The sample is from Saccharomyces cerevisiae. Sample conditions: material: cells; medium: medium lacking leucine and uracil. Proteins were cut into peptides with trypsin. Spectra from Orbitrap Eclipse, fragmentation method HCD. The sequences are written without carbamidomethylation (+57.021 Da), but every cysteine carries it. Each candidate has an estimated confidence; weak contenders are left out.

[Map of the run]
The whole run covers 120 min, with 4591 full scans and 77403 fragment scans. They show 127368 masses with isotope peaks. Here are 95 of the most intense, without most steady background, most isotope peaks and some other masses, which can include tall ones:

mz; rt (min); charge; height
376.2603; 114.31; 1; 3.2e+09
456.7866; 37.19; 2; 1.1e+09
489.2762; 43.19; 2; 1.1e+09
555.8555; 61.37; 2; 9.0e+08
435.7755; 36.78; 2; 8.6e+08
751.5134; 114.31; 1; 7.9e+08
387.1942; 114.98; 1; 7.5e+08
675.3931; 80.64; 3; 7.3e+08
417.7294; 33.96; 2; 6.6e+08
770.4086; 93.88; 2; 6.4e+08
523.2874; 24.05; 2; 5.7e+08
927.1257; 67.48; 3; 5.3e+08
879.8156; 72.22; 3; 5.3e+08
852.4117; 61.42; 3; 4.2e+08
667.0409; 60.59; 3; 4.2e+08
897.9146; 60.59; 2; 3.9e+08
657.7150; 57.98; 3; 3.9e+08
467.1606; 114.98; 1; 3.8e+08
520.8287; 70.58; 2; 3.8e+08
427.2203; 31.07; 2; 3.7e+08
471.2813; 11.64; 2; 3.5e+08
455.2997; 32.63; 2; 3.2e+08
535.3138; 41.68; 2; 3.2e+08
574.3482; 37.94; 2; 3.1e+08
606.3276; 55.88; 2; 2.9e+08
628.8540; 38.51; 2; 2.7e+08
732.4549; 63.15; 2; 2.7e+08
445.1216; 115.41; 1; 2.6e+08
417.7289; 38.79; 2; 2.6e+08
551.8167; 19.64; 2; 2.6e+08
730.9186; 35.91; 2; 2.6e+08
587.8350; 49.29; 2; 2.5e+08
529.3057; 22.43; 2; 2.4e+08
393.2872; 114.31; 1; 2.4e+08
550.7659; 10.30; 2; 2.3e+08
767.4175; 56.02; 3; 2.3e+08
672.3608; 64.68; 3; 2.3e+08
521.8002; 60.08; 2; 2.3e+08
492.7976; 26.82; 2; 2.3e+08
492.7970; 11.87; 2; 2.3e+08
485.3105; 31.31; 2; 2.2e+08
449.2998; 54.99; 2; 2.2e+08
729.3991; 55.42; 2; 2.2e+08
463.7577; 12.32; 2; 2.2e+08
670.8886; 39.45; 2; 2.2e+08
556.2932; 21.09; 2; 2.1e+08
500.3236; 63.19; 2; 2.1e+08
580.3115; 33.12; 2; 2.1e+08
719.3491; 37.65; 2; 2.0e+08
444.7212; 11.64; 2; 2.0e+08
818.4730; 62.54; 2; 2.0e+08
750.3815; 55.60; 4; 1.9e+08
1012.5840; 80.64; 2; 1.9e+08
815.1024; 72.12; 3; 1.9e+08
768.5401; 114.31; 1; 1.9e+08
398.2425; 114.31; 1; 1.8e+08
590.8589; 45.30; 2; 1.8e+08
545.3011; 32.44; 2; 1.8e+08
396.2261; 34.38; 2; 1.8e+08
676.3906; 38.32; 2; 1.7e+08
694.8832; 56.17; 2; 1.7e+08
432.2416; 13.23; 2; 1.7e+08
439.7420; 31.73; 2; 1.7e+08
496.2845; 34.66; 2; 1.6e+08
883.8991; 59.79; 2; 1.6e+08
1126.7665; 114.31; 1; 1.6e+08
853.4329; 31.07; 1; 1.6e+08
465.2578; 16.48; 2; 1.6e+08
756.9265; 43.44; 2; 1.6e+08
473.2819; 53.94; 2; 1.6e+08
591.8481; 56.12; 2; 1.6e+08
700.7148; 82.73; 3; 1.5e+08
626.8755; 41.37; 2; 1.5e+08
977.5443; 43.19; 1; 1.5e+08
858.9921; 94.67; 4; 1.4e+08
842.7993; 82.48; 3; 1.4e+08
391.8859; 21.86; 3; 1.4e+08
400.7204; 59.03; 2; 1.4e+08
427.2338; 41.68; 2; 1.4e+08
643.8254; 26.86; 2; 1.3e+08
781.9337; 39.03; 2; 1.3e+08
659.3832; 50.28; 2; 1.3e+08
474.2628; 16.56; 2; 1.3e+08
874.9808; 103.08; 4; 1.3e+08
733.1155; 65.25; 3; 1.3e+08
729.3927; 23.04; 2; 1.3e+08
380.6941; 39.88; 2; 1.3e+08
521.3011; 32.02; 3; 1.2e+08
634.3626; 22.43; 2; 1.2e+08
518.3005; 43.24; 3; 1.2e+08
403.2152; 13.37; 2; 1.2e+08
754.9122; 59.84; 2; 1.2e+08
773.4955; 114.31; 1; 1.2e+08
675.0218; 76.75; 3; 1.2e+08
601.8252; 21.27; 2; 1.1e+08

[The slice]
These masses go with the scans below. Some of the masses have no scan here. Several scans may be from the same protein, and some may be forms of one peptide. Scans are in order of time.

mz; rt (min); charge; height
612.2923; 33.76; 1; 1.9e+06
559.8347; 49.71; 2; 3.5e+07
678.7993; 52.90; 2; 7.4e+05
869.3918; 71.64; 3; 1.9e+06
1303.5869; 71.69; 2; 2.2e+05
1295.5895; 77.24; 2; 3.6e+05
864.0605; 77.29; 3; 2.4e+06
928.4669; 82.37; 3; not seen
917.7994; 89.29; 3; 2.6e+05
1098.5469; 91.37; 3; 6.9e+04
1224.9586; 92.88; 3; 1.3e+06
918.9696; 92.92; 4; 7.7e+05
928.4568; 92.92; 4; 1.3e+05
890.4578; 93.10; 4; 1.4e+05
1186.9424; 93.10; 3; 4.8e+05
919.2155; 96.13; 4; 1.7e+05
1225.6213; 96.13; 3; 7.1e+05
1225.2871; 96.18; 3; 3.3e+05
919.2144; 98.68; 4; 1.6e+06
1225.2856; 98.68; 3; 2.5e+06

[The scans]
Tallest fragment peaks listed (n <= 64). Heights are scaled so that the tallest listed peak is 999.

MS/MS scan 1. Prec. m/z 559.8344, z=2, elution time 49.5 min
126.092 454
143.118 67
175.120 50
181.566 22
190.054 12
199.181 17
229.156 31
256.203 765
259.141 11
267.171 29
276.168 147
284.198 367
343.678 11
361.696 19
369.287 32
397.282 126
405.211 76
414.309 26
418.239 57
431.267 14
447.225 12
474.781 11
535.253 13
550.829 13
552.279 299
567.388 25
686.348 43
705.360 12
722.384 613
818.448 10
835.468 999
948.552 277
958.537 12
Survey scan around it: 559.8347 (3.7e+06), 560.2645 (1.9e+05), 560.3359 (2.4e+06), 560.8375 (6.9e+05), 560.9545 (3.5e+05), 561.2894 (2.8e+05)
Ions assigned:
imm(K(ac)-NH3)	126.092
a1	143.118
y1	175.120
a2	256.203
y2-NH3	259.141
b2-NH3	267.171
y2	276.168
b2	284.198
y5^2	361.696
a3	369.287
b3	397.282
y3	405.211
y6^2	418.239
internal IK[Acetyl]F	431.267
internal K[Acetyl]FE	447.225
y7^2	474.781
y4-NH3	535.253
parent-H2O^2	550.829
y4	552.279
b4	567.388
y5-NH3	705.360
y5	722.384
y6-NH3	818.448
y6	835.468
y7	948.552
Call: K[Acetyl]LIK[Acetyl]FETR
Confidence in the match: 0.90

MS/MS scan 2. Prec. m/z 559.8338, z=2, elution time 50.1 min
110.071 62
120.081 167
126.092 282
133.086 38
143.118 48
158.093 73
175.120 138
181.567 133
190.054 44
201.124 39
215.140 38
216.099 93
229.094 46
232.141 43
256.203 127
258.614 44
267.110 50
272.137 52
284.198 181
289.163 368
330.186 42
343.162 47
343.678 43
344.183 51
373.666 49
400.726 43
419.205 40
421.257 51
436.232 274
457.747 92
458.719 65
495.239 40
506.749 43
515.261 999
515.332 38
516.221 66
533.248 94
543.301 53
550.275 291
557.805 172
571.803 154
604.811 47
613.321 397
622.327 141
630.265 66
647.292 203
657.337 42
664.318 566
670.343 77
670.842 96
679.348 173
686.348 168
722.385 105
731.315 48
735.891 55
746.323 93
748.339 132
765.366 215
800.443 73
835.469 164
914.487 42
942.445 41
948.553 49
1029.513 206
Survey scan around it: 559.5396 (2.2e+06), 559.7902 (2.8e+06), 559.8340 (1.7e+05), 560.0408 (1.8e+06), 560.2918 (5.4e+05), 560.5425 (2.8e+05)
Ions assigned:
imm(F)	120.081
imm(K(ac)-NH3)	126.092
a1	143.118
y1-NH3	158.093
y1	175.120
a2	256.203
b2	284.198
y5	722.385
y6	835.469
y7	948.553
Call: K[Acetyl]LIK[Acetyl]FETR
Confidence in the match: 0.40

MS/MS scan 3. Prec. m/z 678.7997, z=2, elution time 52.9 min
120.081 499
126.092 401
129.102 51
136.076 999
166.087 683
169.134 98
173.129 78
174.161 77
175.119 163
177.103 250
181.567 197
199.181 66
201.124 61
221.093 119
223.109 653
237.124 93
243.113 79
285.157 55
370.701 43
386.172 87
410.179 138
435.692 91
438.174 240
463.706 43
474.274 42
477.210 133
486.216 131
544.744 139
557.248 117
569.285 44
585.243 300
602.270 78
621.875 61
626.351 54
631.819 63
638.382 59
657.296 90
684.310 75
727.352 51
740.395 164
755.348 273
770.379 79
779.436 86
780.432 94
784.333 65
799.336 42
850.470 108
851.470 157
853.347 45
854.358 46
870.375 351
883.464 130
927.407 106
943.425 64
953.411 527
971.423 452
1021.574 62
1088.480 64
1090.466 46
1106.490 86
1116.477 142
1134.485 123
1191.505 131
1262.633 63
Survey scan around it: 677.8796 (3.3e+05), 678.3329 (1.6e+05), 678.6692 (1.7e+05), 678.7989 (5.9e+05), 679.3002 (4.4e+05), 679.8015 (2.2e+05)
Ions assigned:
imm(F)	120.081
imm(K(ac)-NH3)	126.092
imm(Y)	136.076
y1	166.087
internal YG	221.093
y2	223.109
y3	386.172
a4	410.179
b7^2	435.692
b4	438.174
b8-H2O^2	477.210
b8^2	486.216
a5	557.248
internal NHFK[Acetyl]	569.285
b5	585.243
a6	727.352
b6	755.348
b7-NH3	853.347
b7	870.375
a8	943.425
b8-H2O	953.411
b8	971.423
a9	1106.490
b9-H2O	1116.477
b9	1134.485
b10	1191.505
Call: ADNHFK[Acetyl]DTYGF
Confidence in the match: 0.99

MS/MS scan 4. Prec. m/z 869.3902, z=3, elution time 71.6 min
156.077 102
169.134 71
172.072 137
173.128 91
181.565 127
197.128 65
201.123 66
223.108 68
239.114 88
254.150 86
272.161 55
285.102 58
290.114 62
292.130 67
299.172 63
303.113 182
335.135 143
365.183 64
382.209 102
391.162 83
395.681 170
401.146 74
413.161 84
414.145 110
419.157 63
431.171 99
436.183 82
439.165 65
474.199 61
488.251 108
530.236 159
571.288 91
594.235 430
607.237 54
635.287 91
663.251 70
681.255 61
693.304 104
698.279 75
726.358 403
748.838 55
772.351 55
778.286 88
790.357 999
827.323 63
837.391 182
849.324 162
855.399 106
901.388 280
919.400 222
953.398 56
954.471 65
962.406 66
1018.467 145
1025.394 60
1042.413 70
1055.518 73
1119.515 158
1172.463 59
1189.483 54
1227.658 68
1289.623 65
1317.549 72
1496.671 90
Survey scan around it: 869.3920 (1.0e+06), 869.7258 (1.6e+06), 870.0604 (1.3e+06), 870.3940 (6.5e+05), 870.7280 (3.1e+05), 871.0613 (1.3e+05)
Ions assigned:
y1	156.077
internal PV-CO	169.134
b2	172.072
internal TV-CO	173.128
internal PV	197.128
internal TV	201.123
y2-CH4SO	239.114
internal K[Acetyl]T-H2O	254.150
internal K[Acetyl]T	272.161
y2-H2O	285.102
internal YQ	292.130
internal QK[Acetyl]	299.172
y2	303.113
b3	335.135
internal FEN	391.162
y6^2	395.681
y3-H2O	413.161
y3-NH3	414.145
b4-NH3	419.157
y3	431.171
b4	436.183
internal YQM[Oxidation]	439.165
internal PVYQ	488.251
y4-CH4SO	530.236
y4	594.235
internal PVYQM[Oxidation]	635.287
b6-NH3	681.255
y5	693.304
b6	698.279
y6-CH4SO	726.358
y6	790.357
b7	827.323
y7-CH4SO	855.399
y7-H2O	901.388
y7	919.400
y8-CH4SO	954.471
y8	1018.467
b9-NH3	1025.394
b9	1042.413
y9-CH4SO	1055.518
y9	1119.515
b10-NH3	1172.463
b10	1189.483
y10	1289.623
b11	1317.549
Call: GNYTDFENTFQK[Acetyl]TVEPVYQM[Oxidation]H
Confidence in the match: 0.98

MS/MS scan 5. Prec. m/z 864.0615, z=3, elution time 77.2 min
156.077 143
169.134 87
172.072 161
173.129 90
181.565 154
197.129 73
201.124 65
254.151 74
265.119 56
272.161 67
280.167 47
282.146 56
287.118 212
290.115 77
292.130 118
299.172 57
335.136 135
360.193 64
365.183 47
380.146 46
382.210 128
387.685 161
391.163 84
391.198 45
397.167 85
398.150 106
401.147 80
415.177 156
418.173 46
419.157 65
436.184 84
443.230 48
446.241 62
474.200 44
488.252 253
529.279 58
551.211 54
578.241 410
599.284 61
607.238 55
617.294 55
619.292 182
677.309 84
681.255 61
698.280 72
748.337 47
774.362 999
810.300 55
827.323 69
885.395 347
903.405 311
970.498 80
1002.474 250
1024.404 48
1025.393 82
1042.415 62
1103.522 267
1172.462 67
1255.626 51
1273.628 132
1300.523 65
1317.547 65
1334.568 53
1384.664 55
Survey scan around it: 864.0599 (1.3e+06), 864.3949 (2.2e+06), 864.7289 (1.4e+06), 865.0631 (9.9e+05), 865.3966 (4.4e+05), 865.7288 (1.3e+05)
Against scan 4, this peptide measures about 15.99 Da lighter. Shared peaks include that scan's b2, b3, b4, b6, b7, b9, b11 and y1. Shifted by that mass: scan 4's y2 to 287.118, y3 to 415.177, y4 to 578.241, y5 to 677.309, y6 to 774.362.
Ions assigned:
y1	156.077
internal PV-CO	169.134
b2	172.072
internal TV-CO	173.129
internal PV	197.129
internal TV	201.124
internal K[Acetyl]T-H2O	254.151
internal YT	265.119
internal K[Acetyl]T	272.161
y2	287.118
internal YQ	292.130
internal QK[Acetyl]	299.172
b3	335.136
internal PVY	360.193
internal YTD	380.146
y6^2	387.685
internal FEN	391.163
internal VYQ	391.198
y3-H2O	397.167
y3-NH3	398.150
y3	415.177
b4-H2O	418.173
b4-NH3	419.157
b4	436.184
internal FQK[Acetyl]	446.241
internal PVYQ	488.252
b5	551.211
y4	578.241
internal PVYQM	619.292
y5	677.309
b6-NH3	681.255
b6	698.280
y6	774.362
b7-NH3	810.300
b7	827.323
y7-H2O	885.395
y7	903.405
y8	1002.474
b9-H2O	1024.404
b9-NH3	1025.393
b9	1042.415
y9	1103.522
b10-NH3	1172.462
y10-H2O	1255.626
y10	1273.628
b11-NH3	1300.523
b11	1317.547
y11-NH3	1384.664
Call: GNYTDFENTFQK[Acetyl]TVEPVYQMH
Confidence in the match: 0.99

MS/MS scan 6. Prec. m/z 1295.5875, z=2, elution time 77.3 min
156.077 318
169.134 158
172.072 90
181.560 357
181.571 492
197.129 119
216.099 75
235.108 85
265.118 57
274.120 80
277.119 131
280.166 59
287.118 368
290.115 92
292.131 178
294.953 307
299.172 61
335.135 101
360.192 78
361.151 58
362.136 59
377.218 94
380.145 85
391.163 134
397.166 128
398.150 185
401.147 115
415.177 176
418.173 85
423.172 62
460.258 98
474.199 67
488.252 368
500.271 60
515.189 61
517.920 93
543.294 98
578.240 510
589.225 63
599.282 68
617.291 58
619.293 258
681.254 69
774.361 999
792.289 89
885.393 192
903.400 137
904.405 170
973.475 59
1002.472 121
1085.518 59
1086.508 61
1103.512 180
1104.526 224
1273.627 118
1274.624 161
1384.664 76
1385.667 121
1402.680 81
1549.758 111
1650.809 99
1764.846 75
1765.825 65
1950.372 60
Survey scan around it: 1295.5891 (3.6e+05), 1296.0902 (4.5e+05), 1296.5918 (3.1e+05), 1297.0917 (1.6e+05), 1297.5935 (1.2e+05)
Same neutral mass as scan 5, at another charge and at about the same time. Recurring here: scan 5's y2, y3, y4, y6, y7, y8, y9 and y10.
Ions assigned:
y1	156.077
internal PV-CO	169.134
b2	172.072
internal PV	197.129
internal NT	216.099
internal YT	265.118
internal FE	277.119
y2	287.118
internal YQ	292.131
internal QK[Acetyl]	299.172
b3	335.135
internal PVY	360.192
internal YTD-H2O	362.136
internal YTD	380.145
internal FEN	391.163
y3-H2O	397.166
y3-NH3	398.150
y3	415.177
b4-H2O	418.173
internal YQM	423.172
internal PVYQ	488.252
internal K[Acetyl]TVE	500.271
y4	578.240
internal PVYQM	619.293
b6-NH3	681.254
y6	774.361
y7-H2O	885.393
y7	903.400
y8	1002.472
y9-H2O	1085.518
y9	1103.512
y10	1273.627
y10 iso1	1274.624
y11-NH3	1384.664
y11-NH3 iso1	1385.667
Call: GNYTDFENTFQK[Acetyl]TVEPVYQMH
Confidence in the match: 0.99

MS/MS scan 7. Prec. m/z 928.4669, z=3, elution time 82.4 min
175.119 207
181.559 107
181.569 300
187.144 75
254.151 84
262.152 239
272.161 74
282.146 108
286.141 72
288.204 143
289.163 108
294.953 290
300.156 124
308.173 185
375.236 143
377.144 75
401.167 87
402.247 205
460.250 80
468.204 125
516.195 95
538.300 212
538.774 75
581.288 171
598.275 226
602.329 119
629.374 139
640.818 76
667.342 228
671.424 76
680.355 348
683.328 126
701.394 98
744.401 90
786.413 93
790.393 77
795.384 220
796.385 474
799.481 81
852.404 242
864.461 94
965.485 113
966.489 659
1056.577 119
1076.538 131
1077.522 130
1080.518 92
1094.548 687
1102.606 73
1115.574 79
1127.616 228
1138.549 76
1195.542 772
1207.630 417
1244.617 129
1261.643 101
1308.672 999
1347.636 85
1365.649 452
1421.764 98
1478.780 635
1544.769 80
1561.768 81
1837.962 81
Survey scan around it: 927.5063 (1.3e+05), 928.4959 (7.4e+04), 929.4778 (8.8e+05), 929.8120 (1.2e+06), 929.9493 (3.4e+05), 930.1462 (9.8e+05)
Ions assigned:
y1	175.119
y2	288.204
b3	377.144
y4	460.250
y6	602.329
y7	701.394
y8	864.461
Call: TGW[Dioxidation]LVEIVNYNVENQQYVAAGDLR
Confidence in the match: 0.35

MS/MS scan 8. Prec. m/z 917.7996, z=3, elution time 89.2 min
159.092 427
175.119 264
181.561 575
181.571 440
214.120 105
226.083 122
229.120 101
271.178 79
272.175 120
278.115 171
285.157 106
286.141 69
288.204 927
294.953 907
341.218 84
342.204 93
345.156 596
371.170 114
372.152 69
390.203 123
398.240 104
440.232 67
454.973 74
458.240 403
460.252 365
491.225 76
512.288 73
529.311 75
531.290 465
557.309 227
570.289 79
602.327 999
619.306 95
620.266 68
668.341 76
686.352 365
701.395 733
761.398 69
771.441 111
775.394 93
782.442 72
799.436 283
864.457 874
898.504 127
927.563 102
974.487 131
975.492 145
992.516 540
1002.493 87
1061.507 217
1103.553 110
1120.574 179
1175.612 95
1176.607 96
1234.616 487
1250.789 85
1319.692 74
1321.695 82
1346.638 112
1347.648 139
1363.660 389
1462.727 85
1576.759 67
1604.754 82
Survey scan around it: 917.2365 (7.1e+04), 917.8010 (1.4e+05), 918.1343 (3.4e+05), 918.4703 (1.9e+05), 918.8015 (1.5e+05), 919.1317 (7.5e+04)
Ions assigned:
imm(W)	159.092
y1	175.119
internal VN	214.120
internal VE	229.120
y2-NH3	271.178
internal NY	278.115
internal GDL	286.141
y2	288.204
internal LVE	342.204
b3	345.156
internal NQQ	371.170
internal ENQ	372.152
b4-H2O	440.232
b4	458.240
y4	460.252
internal VNYN	491.225
a5	529.311
y5	531.290
b5	557.309
y6	602.327
b6-H2O	668.341
b6	686.352
y7	701.395
a7	771.441
b7	799.436
y8	864.457
b8	898.504
y9-NH3	975.492
y9	992.516
y10-NH3	1103.553
y10	1120.574
b10	1175.612
b10 iso1	1176.607
y11	1234.616
y12-NH3	1346.638
y12-NH3 iso1	1347.648
y12	1363.660
y13	1462.727
Call: TGWLVEIVNYNVENQQYVAAGDLR
Confidence in the match: 0.99

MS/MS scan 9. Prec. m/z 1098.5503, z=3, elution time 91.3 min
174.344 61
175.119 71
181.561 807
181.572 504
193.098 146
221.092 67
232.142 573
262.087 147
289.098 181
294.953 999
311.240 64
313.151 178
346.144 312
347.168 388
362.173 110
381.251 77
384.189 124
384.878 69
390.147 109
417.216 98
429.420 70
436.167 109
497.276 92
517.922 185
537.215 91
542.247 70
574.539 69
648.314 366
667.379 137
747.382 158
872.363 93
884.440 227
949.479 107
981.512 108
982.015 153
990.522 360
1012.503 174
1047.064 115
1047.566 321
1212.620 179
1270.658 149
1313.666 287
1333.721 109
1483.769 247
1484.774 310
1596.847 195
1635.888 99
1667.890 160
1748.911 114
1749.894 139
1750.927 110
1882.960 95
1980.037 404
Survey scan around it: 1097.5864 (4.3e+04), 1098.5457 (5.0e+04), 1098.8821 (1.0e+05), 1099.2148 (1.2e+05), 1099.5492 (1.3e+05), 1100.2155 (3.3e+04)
Ions assigned:
y1	175.119
a2	193.098
b2	221.092
y2	232.142
internal PNT	313.151
internal VDM	346.144
internal PNTA	384.189
y18-H2O^2	981.512
y18-NH3^2	982.015
y18^2	990.522
y19^2	1047.064
y24-H2O^2	1333.721
y13	1483.769
y13 iso1	1484.774
y14	1596.847
y15	1667.890
y16-H2O	1750.927
y17	1882.960
y18	1980.037
Call: GYTCQFVDMVLPNTALK[Carbamyl]TSIQHVGMINGR
Confidence in the match: 0.35

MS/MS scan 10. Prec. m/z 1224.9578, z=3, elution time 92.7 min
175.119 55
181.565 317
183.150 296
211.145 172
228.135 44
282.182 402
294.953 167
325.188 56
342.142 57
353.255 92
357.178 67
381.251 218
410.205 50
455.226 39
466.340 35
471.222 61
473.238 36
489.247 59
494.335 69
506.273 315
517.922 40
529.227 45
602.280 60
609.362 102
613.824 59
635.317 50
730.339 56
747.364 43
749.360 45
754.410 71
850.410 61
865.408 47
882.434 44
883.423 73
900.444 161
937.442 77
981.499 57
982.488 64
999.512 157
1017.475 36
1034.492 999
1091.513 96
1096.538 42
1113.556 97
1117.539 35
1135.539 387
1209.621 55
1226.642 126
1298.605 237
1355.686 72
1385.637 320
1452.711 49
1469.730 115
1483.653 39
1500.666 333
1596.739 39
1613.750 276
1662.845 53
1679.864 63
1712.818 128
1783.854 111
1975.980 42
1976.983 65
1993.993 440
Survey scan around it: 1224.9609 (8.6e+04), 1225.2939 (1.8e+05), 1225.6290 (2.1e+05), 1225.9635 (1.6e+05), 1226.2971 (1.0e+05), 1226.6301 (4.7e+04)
Ions assigned:
y1	175.119
internal PI-CO	183.150
internal PI	211.145
internal NL	228.135
internal PIA	282.182
internal NPI	325.188
b4-H2O	342.142
internal NLE	357.178
internal PIAV	381.251
b5-H2O	455.226
internal NLEN	471.222
b5	473.238
y4-NH3	489.247
internal PIAVL	494.335
y4	506.273
internal PSTNE	529.227
b6	602.280
internal PIAVLD	609.362
b11^2	613.824
y5	635.317
b7	730.339
y6	749.360
y7	850.410
b8-H2O	882.434
b8-NH3	883.423
b8	900.444
y8	937.442
b9-H2O	981.499
b9-NH3	982.488
b9	999.512
y9-NH3	1017.475
y9	1034.492
b10-NH3	1096.538
b10	1113.556
y10-H2O	1117.539
y10	1135.539
b11-NH3	1209.621
b11	1226.642
y11	1298.605
b12	1355.686
y12	1385.637
b13-NH3	1452.711
b13	1469.730
y13	1500.666
y14	1613.750
b15-NH3	1662.845
b15	1679.864
y15	1712.818
y16	1783.854
y18-H2O	1975.980
y18-H2O iso1	1976.983
y18	1993.993
Call: NGSTLEQK[Acetyl]VNLENPIPIAVLDSYTPSTNEPYAR
Confidence in the match: 0.99

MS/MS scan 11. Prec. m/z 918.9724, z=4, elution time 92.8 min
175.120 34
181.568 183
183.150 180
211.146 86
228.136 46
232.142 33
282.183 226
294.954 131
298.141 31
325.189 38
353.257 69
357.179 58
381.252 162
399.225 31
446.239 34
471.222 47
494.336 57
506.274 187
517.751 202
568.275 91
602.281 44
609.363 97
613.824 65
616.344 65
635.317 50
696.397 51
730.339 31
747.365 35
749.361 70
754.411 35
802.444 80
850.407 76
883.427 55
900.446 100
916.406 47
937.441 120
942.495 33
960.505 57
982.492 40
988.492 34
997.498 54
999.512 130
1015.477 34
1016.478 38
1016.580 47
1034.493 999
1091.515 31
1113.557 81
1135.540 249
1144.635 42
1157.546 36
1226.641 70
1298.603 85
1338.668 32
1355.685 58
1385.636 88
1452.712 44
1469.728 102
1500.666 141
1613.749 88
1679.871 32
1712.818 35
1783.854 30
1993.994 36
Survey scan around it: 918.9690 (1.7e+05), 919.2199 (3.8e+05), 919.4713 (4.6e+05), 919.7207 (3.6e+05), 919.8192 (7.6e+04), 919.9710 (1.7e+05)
Same neutral mass as scan 10, at another charge and at about the same time. The peaks in common include that scan's y10, y11, y12, y13, y14, y15, y16 and y18.
Ions assigned:
y1	175.120
internal PI-CO	183.150
internal PI	211.146
internal NL	228.136
internal PIA	282.183
internal NPI	325.189
internal NLE	357.179
internal PIAV	381.252
internal AVLD	399.225
internal NLEN	471.222
internal PIAVL	494.336
y4	506.274
y9^2	517.751
y10^2	568.275
b6	602.281
internal PIAVLD	609.363
b11^2	613.824
y5	635.317
b7	730.339
y6	749.361
y7	850.407
b8	900.446
y8	937.441
b9-NH3	982.492
y18-H2O^2	988.492
y18^2	997.498
b9	999.512
y9-H2O	1016.478
y9	1034.493
b10	1113.557
y10	1135.540
b11	1226.641
y11	1298.603
b12-NH3	1338.668
b12	1355.685
y12	1385.636
b13-NH3	1452.712
b13	1469.728
y13	1500.666
y14	1613.749
b15	1679.871
y15	1712.818
y16	1783.854
y18	1993.994
Call: NGSTLEQK[Acetyl]VNLENPIPIAVLDSYTPSTNEPYAR
Confidence in the match: 0.99

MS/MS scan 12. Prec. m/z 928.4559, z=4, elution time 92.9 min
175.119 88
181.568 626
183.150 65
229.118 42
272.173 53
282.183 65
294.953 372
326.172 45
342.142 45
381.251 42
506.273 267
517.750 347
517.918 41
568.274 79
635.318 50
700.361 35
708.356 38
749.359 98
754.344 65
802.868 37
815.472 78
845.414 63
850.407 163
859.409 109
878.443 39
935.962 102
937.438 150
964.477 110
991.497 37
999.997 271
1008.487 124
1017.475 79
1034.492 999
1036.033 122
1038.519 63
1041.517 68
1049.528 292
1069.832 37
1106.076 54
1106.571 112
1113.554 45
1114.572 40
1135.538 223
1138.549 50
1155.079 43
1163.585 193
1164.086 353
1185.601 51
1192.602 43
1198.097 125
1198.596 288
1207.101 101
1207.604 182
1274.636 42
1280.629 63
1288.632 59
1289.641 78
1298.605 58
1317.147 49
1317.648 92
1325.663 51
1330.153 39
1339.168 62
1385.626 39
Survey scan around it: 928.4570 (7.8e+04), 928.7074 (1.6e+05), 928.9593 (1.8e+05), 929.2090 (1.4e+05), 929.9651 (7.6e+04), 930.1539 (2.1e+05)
Against scan 11, the neutral mass is about 37.93 Da heavier. The peaks in common include that scan's y7, y8, y9, y9^2, y10, y10^2, y11 and y12.
Ions assigned:
y1	175.119
internal LD	229.118
internal PIA	282.183
b4-H3PO4	342.142
internal PIAV	381.251
y4	506.273
y9^2	517.750
y10^2	568.274
y5	635.318
y6	749.359
b13^2	754.344
b14^2	802.868
y7	850.407
b15^2	859.409
y8	937.438
b17^2	964.477
b18-NH3^2	991.497
b18^2	999.997
y9-NH3	1017.475
y9	1034.492
b19^2	1049.528
b20^2	1106.076
b20^2 iso1	1106.571
y10	1135.538
b21-NH3^2	1155.079
b21^2	1163.585
b21^2 iso1	1164.086
b22-H2O^2	1198.097
b22-NH3^2	1198.596
b22^2	1207.101
b22^2 iso1	1207.604
b23^2	1288.632
y11	1298.605
b24-H2O^2	1330.153
b24^2	1339.168
y12	1385.626
Call: NGS[Phospho]TLEQKVNLENPIPIAVLDSYTPSTNEPYAR
Confidence in the match: 0.50
Also possible: NGST[Phospho]LEQKVNLENPIPIAVLDSYTPSTNEPYAR (0.35)

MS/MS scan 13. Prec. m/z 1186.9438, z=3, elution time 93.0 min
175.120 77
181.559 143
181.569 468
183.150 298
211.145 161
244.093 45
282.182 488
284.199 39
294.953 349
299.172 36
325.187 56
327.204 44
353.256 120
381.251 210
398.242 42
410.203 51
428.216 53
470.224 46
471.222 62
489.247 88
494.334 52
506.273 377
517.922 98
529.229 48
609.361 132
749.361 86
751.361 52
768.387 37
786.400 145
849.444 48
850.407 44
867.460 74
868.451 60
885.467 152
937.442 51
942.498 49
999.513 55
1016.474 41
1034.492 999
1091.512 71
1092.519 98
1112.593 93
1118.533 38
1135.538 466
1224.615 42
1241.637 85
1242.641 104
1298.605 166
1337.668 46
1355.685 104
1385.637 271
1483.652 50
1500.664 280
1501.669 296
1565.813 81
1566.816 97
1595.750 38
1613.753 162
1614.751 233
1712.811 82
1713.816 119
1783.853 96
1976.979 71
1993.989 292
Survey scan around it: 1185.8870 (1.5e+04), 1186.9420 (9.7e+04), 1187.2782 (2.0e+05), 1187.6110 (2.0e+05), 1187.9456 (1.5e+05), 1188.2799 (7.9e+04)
Compared with scan 10, this peptide measures about 114.04 Da lighter. Shared peaks include that scan's y10, y11, y12, y13, y14, y15, y16 and y18. Moved by the same mass: scan 10's b8 to 786.400 (b7 here), b9 to 885.467 (b8 here), b10 to 999.513 (b9 here), b11 to 1112.593 (b10 here), b12 to 1241.637 (b11 here).
Ions assigned:
y1	175.120
internal PI-CO	183.150
internal PI	211.145
internal EN	244.093
internal PIA	282.182
internal IAV	284.199
internal QK[Acetyl]	299.172
internal NPI	325.187
internal VNL	327.204
internal PIAV	381.251
internal QK[Acetyl]V	398.242
internal EQK[Acetyl]-H2O	410.203
internal EQK[Acetyl]	428.216
b5-H2O	470.224
internal NLEN	471.222
y4-NH3	489.247
internal PIAVL	494.334
y4	506.273
internal PSTNE	529.229
internal PIAVLD	609.361
y6	749.361
b7-H2O	768.387
b7	786.400
y7	850.407
b8-H2O	867.460
b8-NH3	868.451
b8	885.467
y8	937.442
b9	999.513
y9-H2O	1016.474
y9	1034.492
b10	1112.593
y10	1135.538
b11-NH3	1224.615
b11	1241.637
b11 iso1	1242.641
y11	1298.605
y24^2	1337.668
b12	1355.685
y12	1385.637
y13	1500.664
y13 iso1	1501.669
b14	1565.813
b14 iso1	1566.816
y14-H2O	1595.750
y14	1613.753
y14 iso1	1614.751
y15	1712.811
y15 iso1	1713.816
y16	1783.853
y18-NH3	1976.979
y18	1993.989
Call: GSTLEQK[Acetyl]VNLENPIPIAVLDSYTPSTNEPYAR
Confidence in the match: 0.99

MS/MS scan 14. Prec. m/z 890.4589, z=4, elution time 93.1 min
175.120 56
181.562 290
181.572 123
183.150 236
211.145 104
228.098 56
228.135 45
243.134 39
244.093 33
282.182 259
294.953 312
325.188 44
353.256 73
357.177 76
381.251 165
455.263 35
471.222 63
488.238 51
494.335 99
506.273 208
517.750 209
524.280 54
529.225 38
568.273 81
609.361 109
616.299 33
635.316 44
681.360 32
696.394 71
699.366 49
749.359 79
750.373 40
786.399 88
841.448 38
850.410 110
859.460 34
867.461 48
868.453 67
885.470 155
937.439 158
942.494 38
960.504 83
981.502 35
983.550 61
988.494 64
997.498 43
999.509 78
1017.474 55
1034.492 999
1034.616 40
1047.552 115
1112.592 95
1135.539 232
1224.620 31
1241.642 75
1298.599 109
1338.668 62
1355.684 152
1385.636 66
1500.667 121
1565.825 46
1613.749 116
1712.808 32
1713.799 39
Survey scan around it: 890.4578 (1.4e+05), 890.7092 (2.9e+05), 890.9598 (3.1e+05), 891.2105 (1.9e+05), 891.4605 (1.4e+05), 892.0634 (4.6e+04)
Same neutral mass as scan 13, in a different charge state and at about the same time. The peaks in common include that scan's y8, y9, y10, y11, y12, y13, y14 and y15.
Ions assigned:
y1	175.120
internal PI-CO	183.150
internal PI	211.145
b3-H2O	228.098
internal NL	228.135
internal LE	243.134
internal EN	244.093
internal PIA	282.182
internal NPI	325.188
internal NLE	357.177
internal PIAV	381.251
internal NLEN	471.222
b5	488.238
internal PIAVL	494.335
y4	506.273
y9^2	517.750
internal PSTNE	529.225
y10^2	568.273
internal PIAVLD	609.361
b6	616.299
y5	635.316
y6	749.359
b7	786.399
y7	850.410
b8-H2O	867.461
b8	885.470
y8	937.439
b9-H2O	981.502
y18-H2O^2	988.494
y18^2	997.498
b9	999.509
y9-NH3	1017.474
y9	1034.492
b10	1112.592
y10	1135.539
b11-NH3	1224.620
b11	1241.642
y11	1298.599
b12	1355.684
y12	1385.636
y13	1500.667
b14	1565.825
y14	1613.749
y15	1712.808
y15 iso1	1713.799
Call: GSTLEQK[Acetyl]VNLENPIPIAVLDSYTPSTNEPYAR
Confidence in the match: 0.99

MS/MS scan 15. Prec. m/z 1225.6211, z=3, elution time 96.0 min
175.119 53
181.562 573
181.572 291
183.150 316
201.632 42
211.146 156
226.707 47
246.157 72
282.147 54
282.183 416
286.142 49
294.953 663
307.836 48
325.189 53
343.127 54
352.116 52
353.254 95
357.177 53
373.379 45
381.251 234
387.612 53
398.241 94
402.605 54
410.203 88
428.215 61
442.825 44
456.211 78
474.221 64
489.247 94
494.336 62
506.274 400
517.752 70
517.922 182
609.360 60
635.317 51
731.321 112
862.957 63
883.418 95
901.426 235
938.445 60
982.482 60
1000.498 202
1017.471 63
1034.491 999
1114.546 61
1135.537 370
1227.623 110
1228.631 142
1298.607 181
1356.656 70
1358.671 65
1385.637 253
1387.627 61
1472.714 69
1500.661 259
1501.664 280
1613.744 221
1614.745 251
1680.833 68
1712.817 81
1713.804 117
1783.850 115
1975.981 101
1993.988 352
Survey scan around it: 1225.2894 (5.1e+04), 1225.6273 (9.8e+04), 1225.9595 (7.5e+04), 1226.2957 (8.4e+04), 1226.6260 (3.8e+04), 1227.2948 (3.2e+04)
Ions assigned:
y1	175.119
internal PI-CO	183.150
internal PI	211.146
y2	246.157
internal PIA	282.183
internal TPS	286.142
internal NPI	325.189
b4-H2O	343.127
internal NLE	357.177
internal PIAV	381.251
internal QK[Acetyl]V	398.241
internal EQK[Acetyl]-H2O	410.203
internal EQK[Acetyl]	428.215
b5-H2O	456.211
b5	474.221
y4-NH3	489.247
internal PIAVL	494.336
y4	506.274
y9^2	517.752
internal PIAVLD	609.360
y5	635.317
b7	731.321
b8-H2O	883.418
b8	901.426
b9-H2O	982.482
b9	1000.498
y9-NH3	1017.471
y9	1034.491
b10	1114.546
y10	1135.537
b11	1227.623
b11 iso1	1228.631
y11	1298.607
b12	1356.656
y12	1385.637
y13	1500.661
y13 iso1	1501.664
y14	1613.744
y14 iso1	1614.745
b15	1680.833
y15	1712.817
y16	1783.850
y18-H2O	1975.981
y18	1993.988
Call: N[Deamidated]GSTLEQK[Acetyl]VNLENPIPIAVLDSYTPSTNEPYAR isolated at M+1
Confidence in the match: 0.90

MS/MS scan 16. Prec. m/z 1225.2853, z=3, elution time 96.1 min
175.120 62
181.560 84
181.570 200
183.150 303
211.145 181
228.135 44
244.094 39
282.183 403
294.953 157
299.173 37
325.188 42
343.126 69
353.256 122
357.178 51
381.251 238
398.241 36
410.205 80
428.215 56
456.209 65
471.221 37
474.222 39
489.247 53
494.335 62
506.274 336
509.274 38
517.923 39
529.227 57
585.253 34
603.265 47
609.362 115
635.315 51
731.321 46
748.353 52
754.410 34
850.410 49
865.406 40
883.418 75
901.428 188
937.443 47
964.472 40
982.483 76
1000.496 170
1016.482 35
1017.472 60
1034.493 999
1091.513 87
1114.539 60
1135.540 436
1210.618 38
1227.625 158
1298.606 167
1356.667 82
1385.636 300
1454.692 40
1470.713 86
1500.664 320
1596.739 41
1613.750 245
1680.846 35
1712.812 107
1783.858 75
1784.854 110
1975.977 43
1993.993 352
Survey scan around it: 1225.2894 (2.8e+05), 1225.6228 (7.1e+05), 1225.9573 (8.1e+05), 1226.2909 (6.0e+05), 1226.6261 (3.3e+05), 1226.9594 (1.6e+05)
Against scan 11, the neutral mass is about 0.97 Da heavier. Recurring here: that scan's y10, y11, y12, y13, y14, y15, y16 and y18. Shifted by that mass: that scan's b8 to 901.428, b9 to 1000.496, b10 to 1114.539, b11 to 1227.625, b12 to 1356.667.
Ions assigned:
y1	175.120
internal PI-CO	183.150
internal PI	211.145
internal NL	228.135
internal EN	244.094
internal PIA	282.183
internal NPI	325.188
b4-NH3	343.126
internal NLE	357.178
internal PIAV	381.251
b5-NH3	456.209
internal NLEN	471.221
y4-NH3	489.247
internal PIAVL	494.335
y4	506.274
internal PSTNE	529.227
b6-NH3	585.253
internal PIAVLD	609.362
y5	635.315
y7	850.410
b8-H2O	883.418
b8	901.428
y8	937.443
b9	1000.496
y9-H2O	1016.482
y9-NH3	1017.472
y9	1034.493
b10	1114.539
y10	1135.540
b11-NH3	1210.618
b11	1227.625
y11	1298.606
b12	1356.667
y12	1385.636
b13	1470.713
y13	1500.664
y14-NH3	1596.739
y14	1613.750
b15	1680.846
y15	1712.812
y16	1783.858
y16 iso1	1784.854
y18-H2O	1975.977
y18	1993.993
Call: NGSTLEQK[Carbamyl]VNLENPIPIAVLDSYTPSTNEPYAR
Confidence in the match: 0.90

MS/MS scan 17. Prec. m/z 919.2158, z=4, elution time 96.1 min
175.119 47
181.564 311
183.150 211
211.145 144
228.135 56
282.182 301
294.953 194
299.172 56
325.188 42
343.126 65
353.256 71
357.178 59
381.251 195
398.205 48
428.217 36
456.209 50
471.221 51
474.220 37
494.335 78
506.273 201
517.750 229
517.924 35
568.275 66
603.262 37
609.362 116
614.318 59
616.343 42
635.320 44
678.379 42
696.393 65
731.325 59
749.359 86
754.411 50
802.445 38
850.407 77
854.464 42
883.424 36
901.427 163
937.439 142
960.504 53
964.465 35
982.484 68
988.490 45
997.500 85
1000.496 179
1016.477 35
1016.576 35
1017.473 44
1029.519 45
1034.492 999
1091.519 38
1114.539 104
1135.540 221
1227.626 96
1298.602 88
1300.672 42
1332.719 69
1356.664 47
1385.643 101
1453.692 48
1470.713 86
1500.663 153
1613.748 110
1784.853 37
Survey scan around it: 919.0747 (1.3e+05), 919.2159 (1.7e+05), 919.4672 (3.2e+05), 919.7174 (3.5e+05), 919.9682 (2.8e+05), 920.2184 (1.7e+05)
Same neutral mass as scan 16, at another charge and at about the same time. The peaks in common include scan 16's y7, y8, y9, y10, y11, y12, y13 and y14.
Ions assigned:
y1	175.119
internal PI-CO	183.150
internal PI	211.145
internal NL	228.135
internal PIA	282.182
internal NPI	325.188
b4-NH3	343.126
internal NLE	357.178
internal PIAV	381.251
b5-NH3	456.209
internal NLEN	471.221
internal PIAVL	494.335
y4	506.273
y9^2	517.750
y10^2	568.275
internal PIAVLD	609.362
b11^2	614.318
y5	635.320
y6	749.359
y7	850.407
b8-H2O	883.424
y8	937.439
y18-H2O^2	988.490
y18^2	997.500
y9-H2O	1016.477
y9-NH3	1017.473
y9	1034.492
y10	1135.540
b11	1227.626
y11	1298.602
y12	1385.643
b13-NH3	1453.692
b13	1470.713
y13	1500.663
y14	1613.748
Call: NGSTLEQK[Carbamyl]VNLENPIPIAVLDSYTPSTNEPYAR
Confidence in the match: 0.90

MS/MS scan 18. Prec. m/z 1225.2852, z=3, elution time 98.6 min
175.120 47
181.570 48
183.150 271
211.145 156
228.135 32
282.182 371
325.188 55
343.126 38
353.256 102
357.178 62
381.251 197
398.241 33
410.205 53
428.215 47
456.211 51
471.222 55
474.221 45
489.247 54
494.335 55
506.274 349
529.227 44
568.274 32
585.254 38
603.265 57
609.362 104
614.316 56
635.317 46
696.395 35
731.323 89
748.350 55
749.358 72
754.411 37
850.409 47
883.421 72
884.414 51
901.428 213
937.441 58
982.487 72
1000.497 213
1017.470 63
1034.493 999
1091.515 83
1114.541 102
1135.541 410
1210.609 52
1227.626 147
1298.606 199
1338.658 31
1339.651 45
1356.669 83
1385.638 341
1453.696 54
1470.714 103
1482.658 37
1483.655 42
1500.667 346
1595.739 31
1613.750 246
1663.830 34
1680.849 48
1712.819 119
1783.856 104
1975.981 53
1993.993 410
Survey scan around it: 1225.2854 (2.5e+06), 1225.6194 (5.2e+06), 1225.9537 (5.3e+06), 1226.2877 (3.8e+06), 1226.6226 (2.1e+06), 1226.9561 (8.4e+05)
Same precursor as scan 16, but 3 min later. Recurring here: scan 16's y10, y11, y12, y13, y14, y15, y16 and y18.
Ions assigned:
y1	175.120
internal PI-CO	183.150
internal PI	211.145
internal NL	228.135
internal PIA	282.182
internal NPI	325.188
b4-NH3	343.126
internal NLE	357.178
internal PIAV	381.251
b5-NH3	456.211
internal NLEN	471.222
y4-NH3	489.247
internal PIAVL	494.335
y4	506.274
internal PSTNE	529.227
y10^2	568.274
b6-NH3	585.254
internal PIAVLD	609.362
b11^2	614.316
y5	635.317
y6	749.358
y7	850.409
b8-H2O	883.421
b8-NH3	884.414
y8	937.441
y9-NH3	1017.470
y9	1034.493
y10	1135.541
b11-NH3	1210.609
b11	1227.626
y11	1298.606
b12-H2O	1338.658
b12-NH3	1339.651
b12	1356.669
y12	1385.638
b13-NH3	1453.696
b13	1470.714
y13-H2O	1482.658
y13-H2O iso1	1483.655
y13	1500.667
y14-H2O	1595.739
y14	1613.750
b15-NH3	1663.830
b15	1680.849
y15	1712.819
y16	1783.856
y18-H2O	1975.981
y18	1993.993
Call: NGSTLEQK[Carbamyl]VNLENPIPIAVLDSYTPSTNEPYAR
Confidence in the match: 0.90

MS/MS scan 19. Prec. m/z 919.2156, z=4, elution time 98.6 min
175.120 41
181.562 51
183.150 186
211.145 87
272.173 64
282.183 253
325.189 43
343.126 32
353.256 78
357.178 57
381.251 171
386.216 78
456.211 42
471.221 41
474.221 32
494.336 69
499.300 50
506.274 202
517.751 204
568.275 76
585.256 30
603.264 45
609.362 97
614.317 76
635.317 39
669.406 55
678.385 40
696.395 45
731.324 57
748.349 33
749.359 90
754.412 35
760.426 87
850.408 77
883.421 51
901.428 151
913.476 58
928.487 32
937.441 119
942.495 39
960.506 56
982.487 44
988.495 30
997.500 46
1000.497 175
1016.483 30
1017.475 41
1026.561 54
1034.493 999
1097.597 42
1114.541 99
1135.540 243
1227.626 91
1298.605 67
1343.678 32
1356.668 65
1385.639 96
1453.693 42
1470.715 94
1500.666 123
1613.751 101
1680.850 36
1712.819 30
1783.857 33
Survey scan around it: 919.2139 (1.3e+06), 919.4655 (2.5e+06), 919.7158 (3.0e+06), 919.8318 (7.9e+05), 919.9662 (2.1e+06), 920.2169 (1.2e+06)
The same neutral mass as scan 18, at another charge and at about the same time. Recurring here: scan 18's y10, y10^2, y11, y12, y13, y14, y15 and y16.
Ions assigned:
y1	175.120
internal PI-CO	183.150
internal PI	211.145
internal PIA	282.183
internal NPI	325.189
b4-NH3	343.126
internal NLE	357.178
internal PIAV	381.251
b5-NH3	456.211
internal NLEN	471.221
internal PIAVL	494.336
y4	506.274
y9^2	517.751
y10^2	568.275
b6-NH3	585.256
internal PIAVLD	609.362
b11^2	614.317
y5	635.317
y6	749.359
y7	850.408
b8-H2O	883.421
y8	937.441
y18-H2O^2	988.495
y18^2	997.500
y9-H2O	1016.483
y9-NH3	1017.475
y9	1034.493
y10	1135.540
b11	1227.626
y11	1298.605
b12	1356.668
y12	1385.639
b13-NH3	1453.693
b13	1470.715
y13	1500.666
y14	1613.751
b15	1680.850
y15	1712.819
y16	1783.857
Call: NGSTLEQK[Carbamyl]VNLENPIPIAVLDSYTPSTNEPYAR
Confidence in the match: 0.90

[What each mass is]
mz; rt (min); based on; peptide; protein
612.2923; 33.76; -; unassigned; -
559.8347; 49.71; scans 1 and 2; K[Acetyl]LIK[Acetyl]FETR; FAS1
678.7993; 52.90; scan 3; ADNHFK[Acetyl]DTYGF; FAS1
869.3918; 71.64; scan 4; GNYTDFENTFQK[Acetyl]TVEPVYQM[Oxidation]H; FAS1
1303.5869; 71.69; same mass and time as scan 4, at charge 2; GNYTDFENTFQK[Acetyl]TVEPVYQM[Oxidation]H; FAS1
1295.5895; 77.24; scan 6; GNYTDFENTFQK[Acetyl]TVEPVYQMH; FAS1
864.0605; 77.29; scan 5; GNYTDFENTFQK[Acetyl]TVEPVYQMH; FAS1
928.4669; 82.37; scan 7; TGW[Dioxidation]LVEIVNYNVENQQYVAAGDLR (only a guess); FAS1, if the peptide is right
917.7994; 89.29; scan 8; TGWLVEIVNYNVENQQYVAAGDLR; FAS1
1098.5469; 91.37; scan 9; GYTCQFVDMVLPNTALK[Carbamyl]TSIQHVGMINGR (only a guess); FAS1, if the peptide is right
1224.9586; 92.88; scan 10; NGSTLEQK[Acetyl]VNLENPIPIAVLDSYTPSTNEPYAR; FAS1
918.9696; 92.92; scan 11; NGSTLEQK[Acetyl]VNLENPIPIAVLDSYTPSTNEPYAR; FAS1
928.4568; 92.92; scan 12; NGS[Phospho]TLEQKVNLENPIPIAVLDSYTPSTNEPYAR (site uncertain); FAS1
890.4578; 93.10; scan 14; GSTLEQK[Acetyl]VNLENPIPIAVLDSYTPSTNEPYAR; FAS1
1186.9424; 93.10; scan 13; GSTLEQK[Acetyl]VNLENPIPIAVLDSYTPSTNEPYAR; FAS1
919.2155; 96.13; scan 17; NGSTLEQK[Carbamyl]VNLENPIPIAVLDSYTPSTNEPYAR; FAS1
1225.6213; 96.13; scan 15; N[Deamidated]GSTLEQK[Acetyl]VNLENPIPIAVLDSYTPSTNEPYAR isolated at M+1; FAS1
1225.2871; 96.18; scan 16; NGSTLEQK[Carbamyl]VNLENPIPIAVLDSYTPSTNEPYAR; FAS1
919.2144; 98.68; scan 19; NGSTLEQK[Carbamyl]VNLENPIPIAVLDSYTPSTNEPYAR; FAS1
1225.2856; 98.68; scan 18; NGSTLEQK[Carbamyl]VNLENPIPIAVLDSYTPSTNEPYAR; FAS1

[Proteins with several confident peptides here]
- Scans 1, 3, 4, 5, 6, 8, 10, 11, 12, 13, 14, 15, 16, 17, 18 and 19: 6 peptides of Fatty acid synthase subunit beta (FAS1, P07149). These scans cover residues 1414-1434, 1523-1555, 1636-1643, 1694-1704 and 1882-1905 of its 2051 residues. Scans 2, 7 and 9 may belong here too.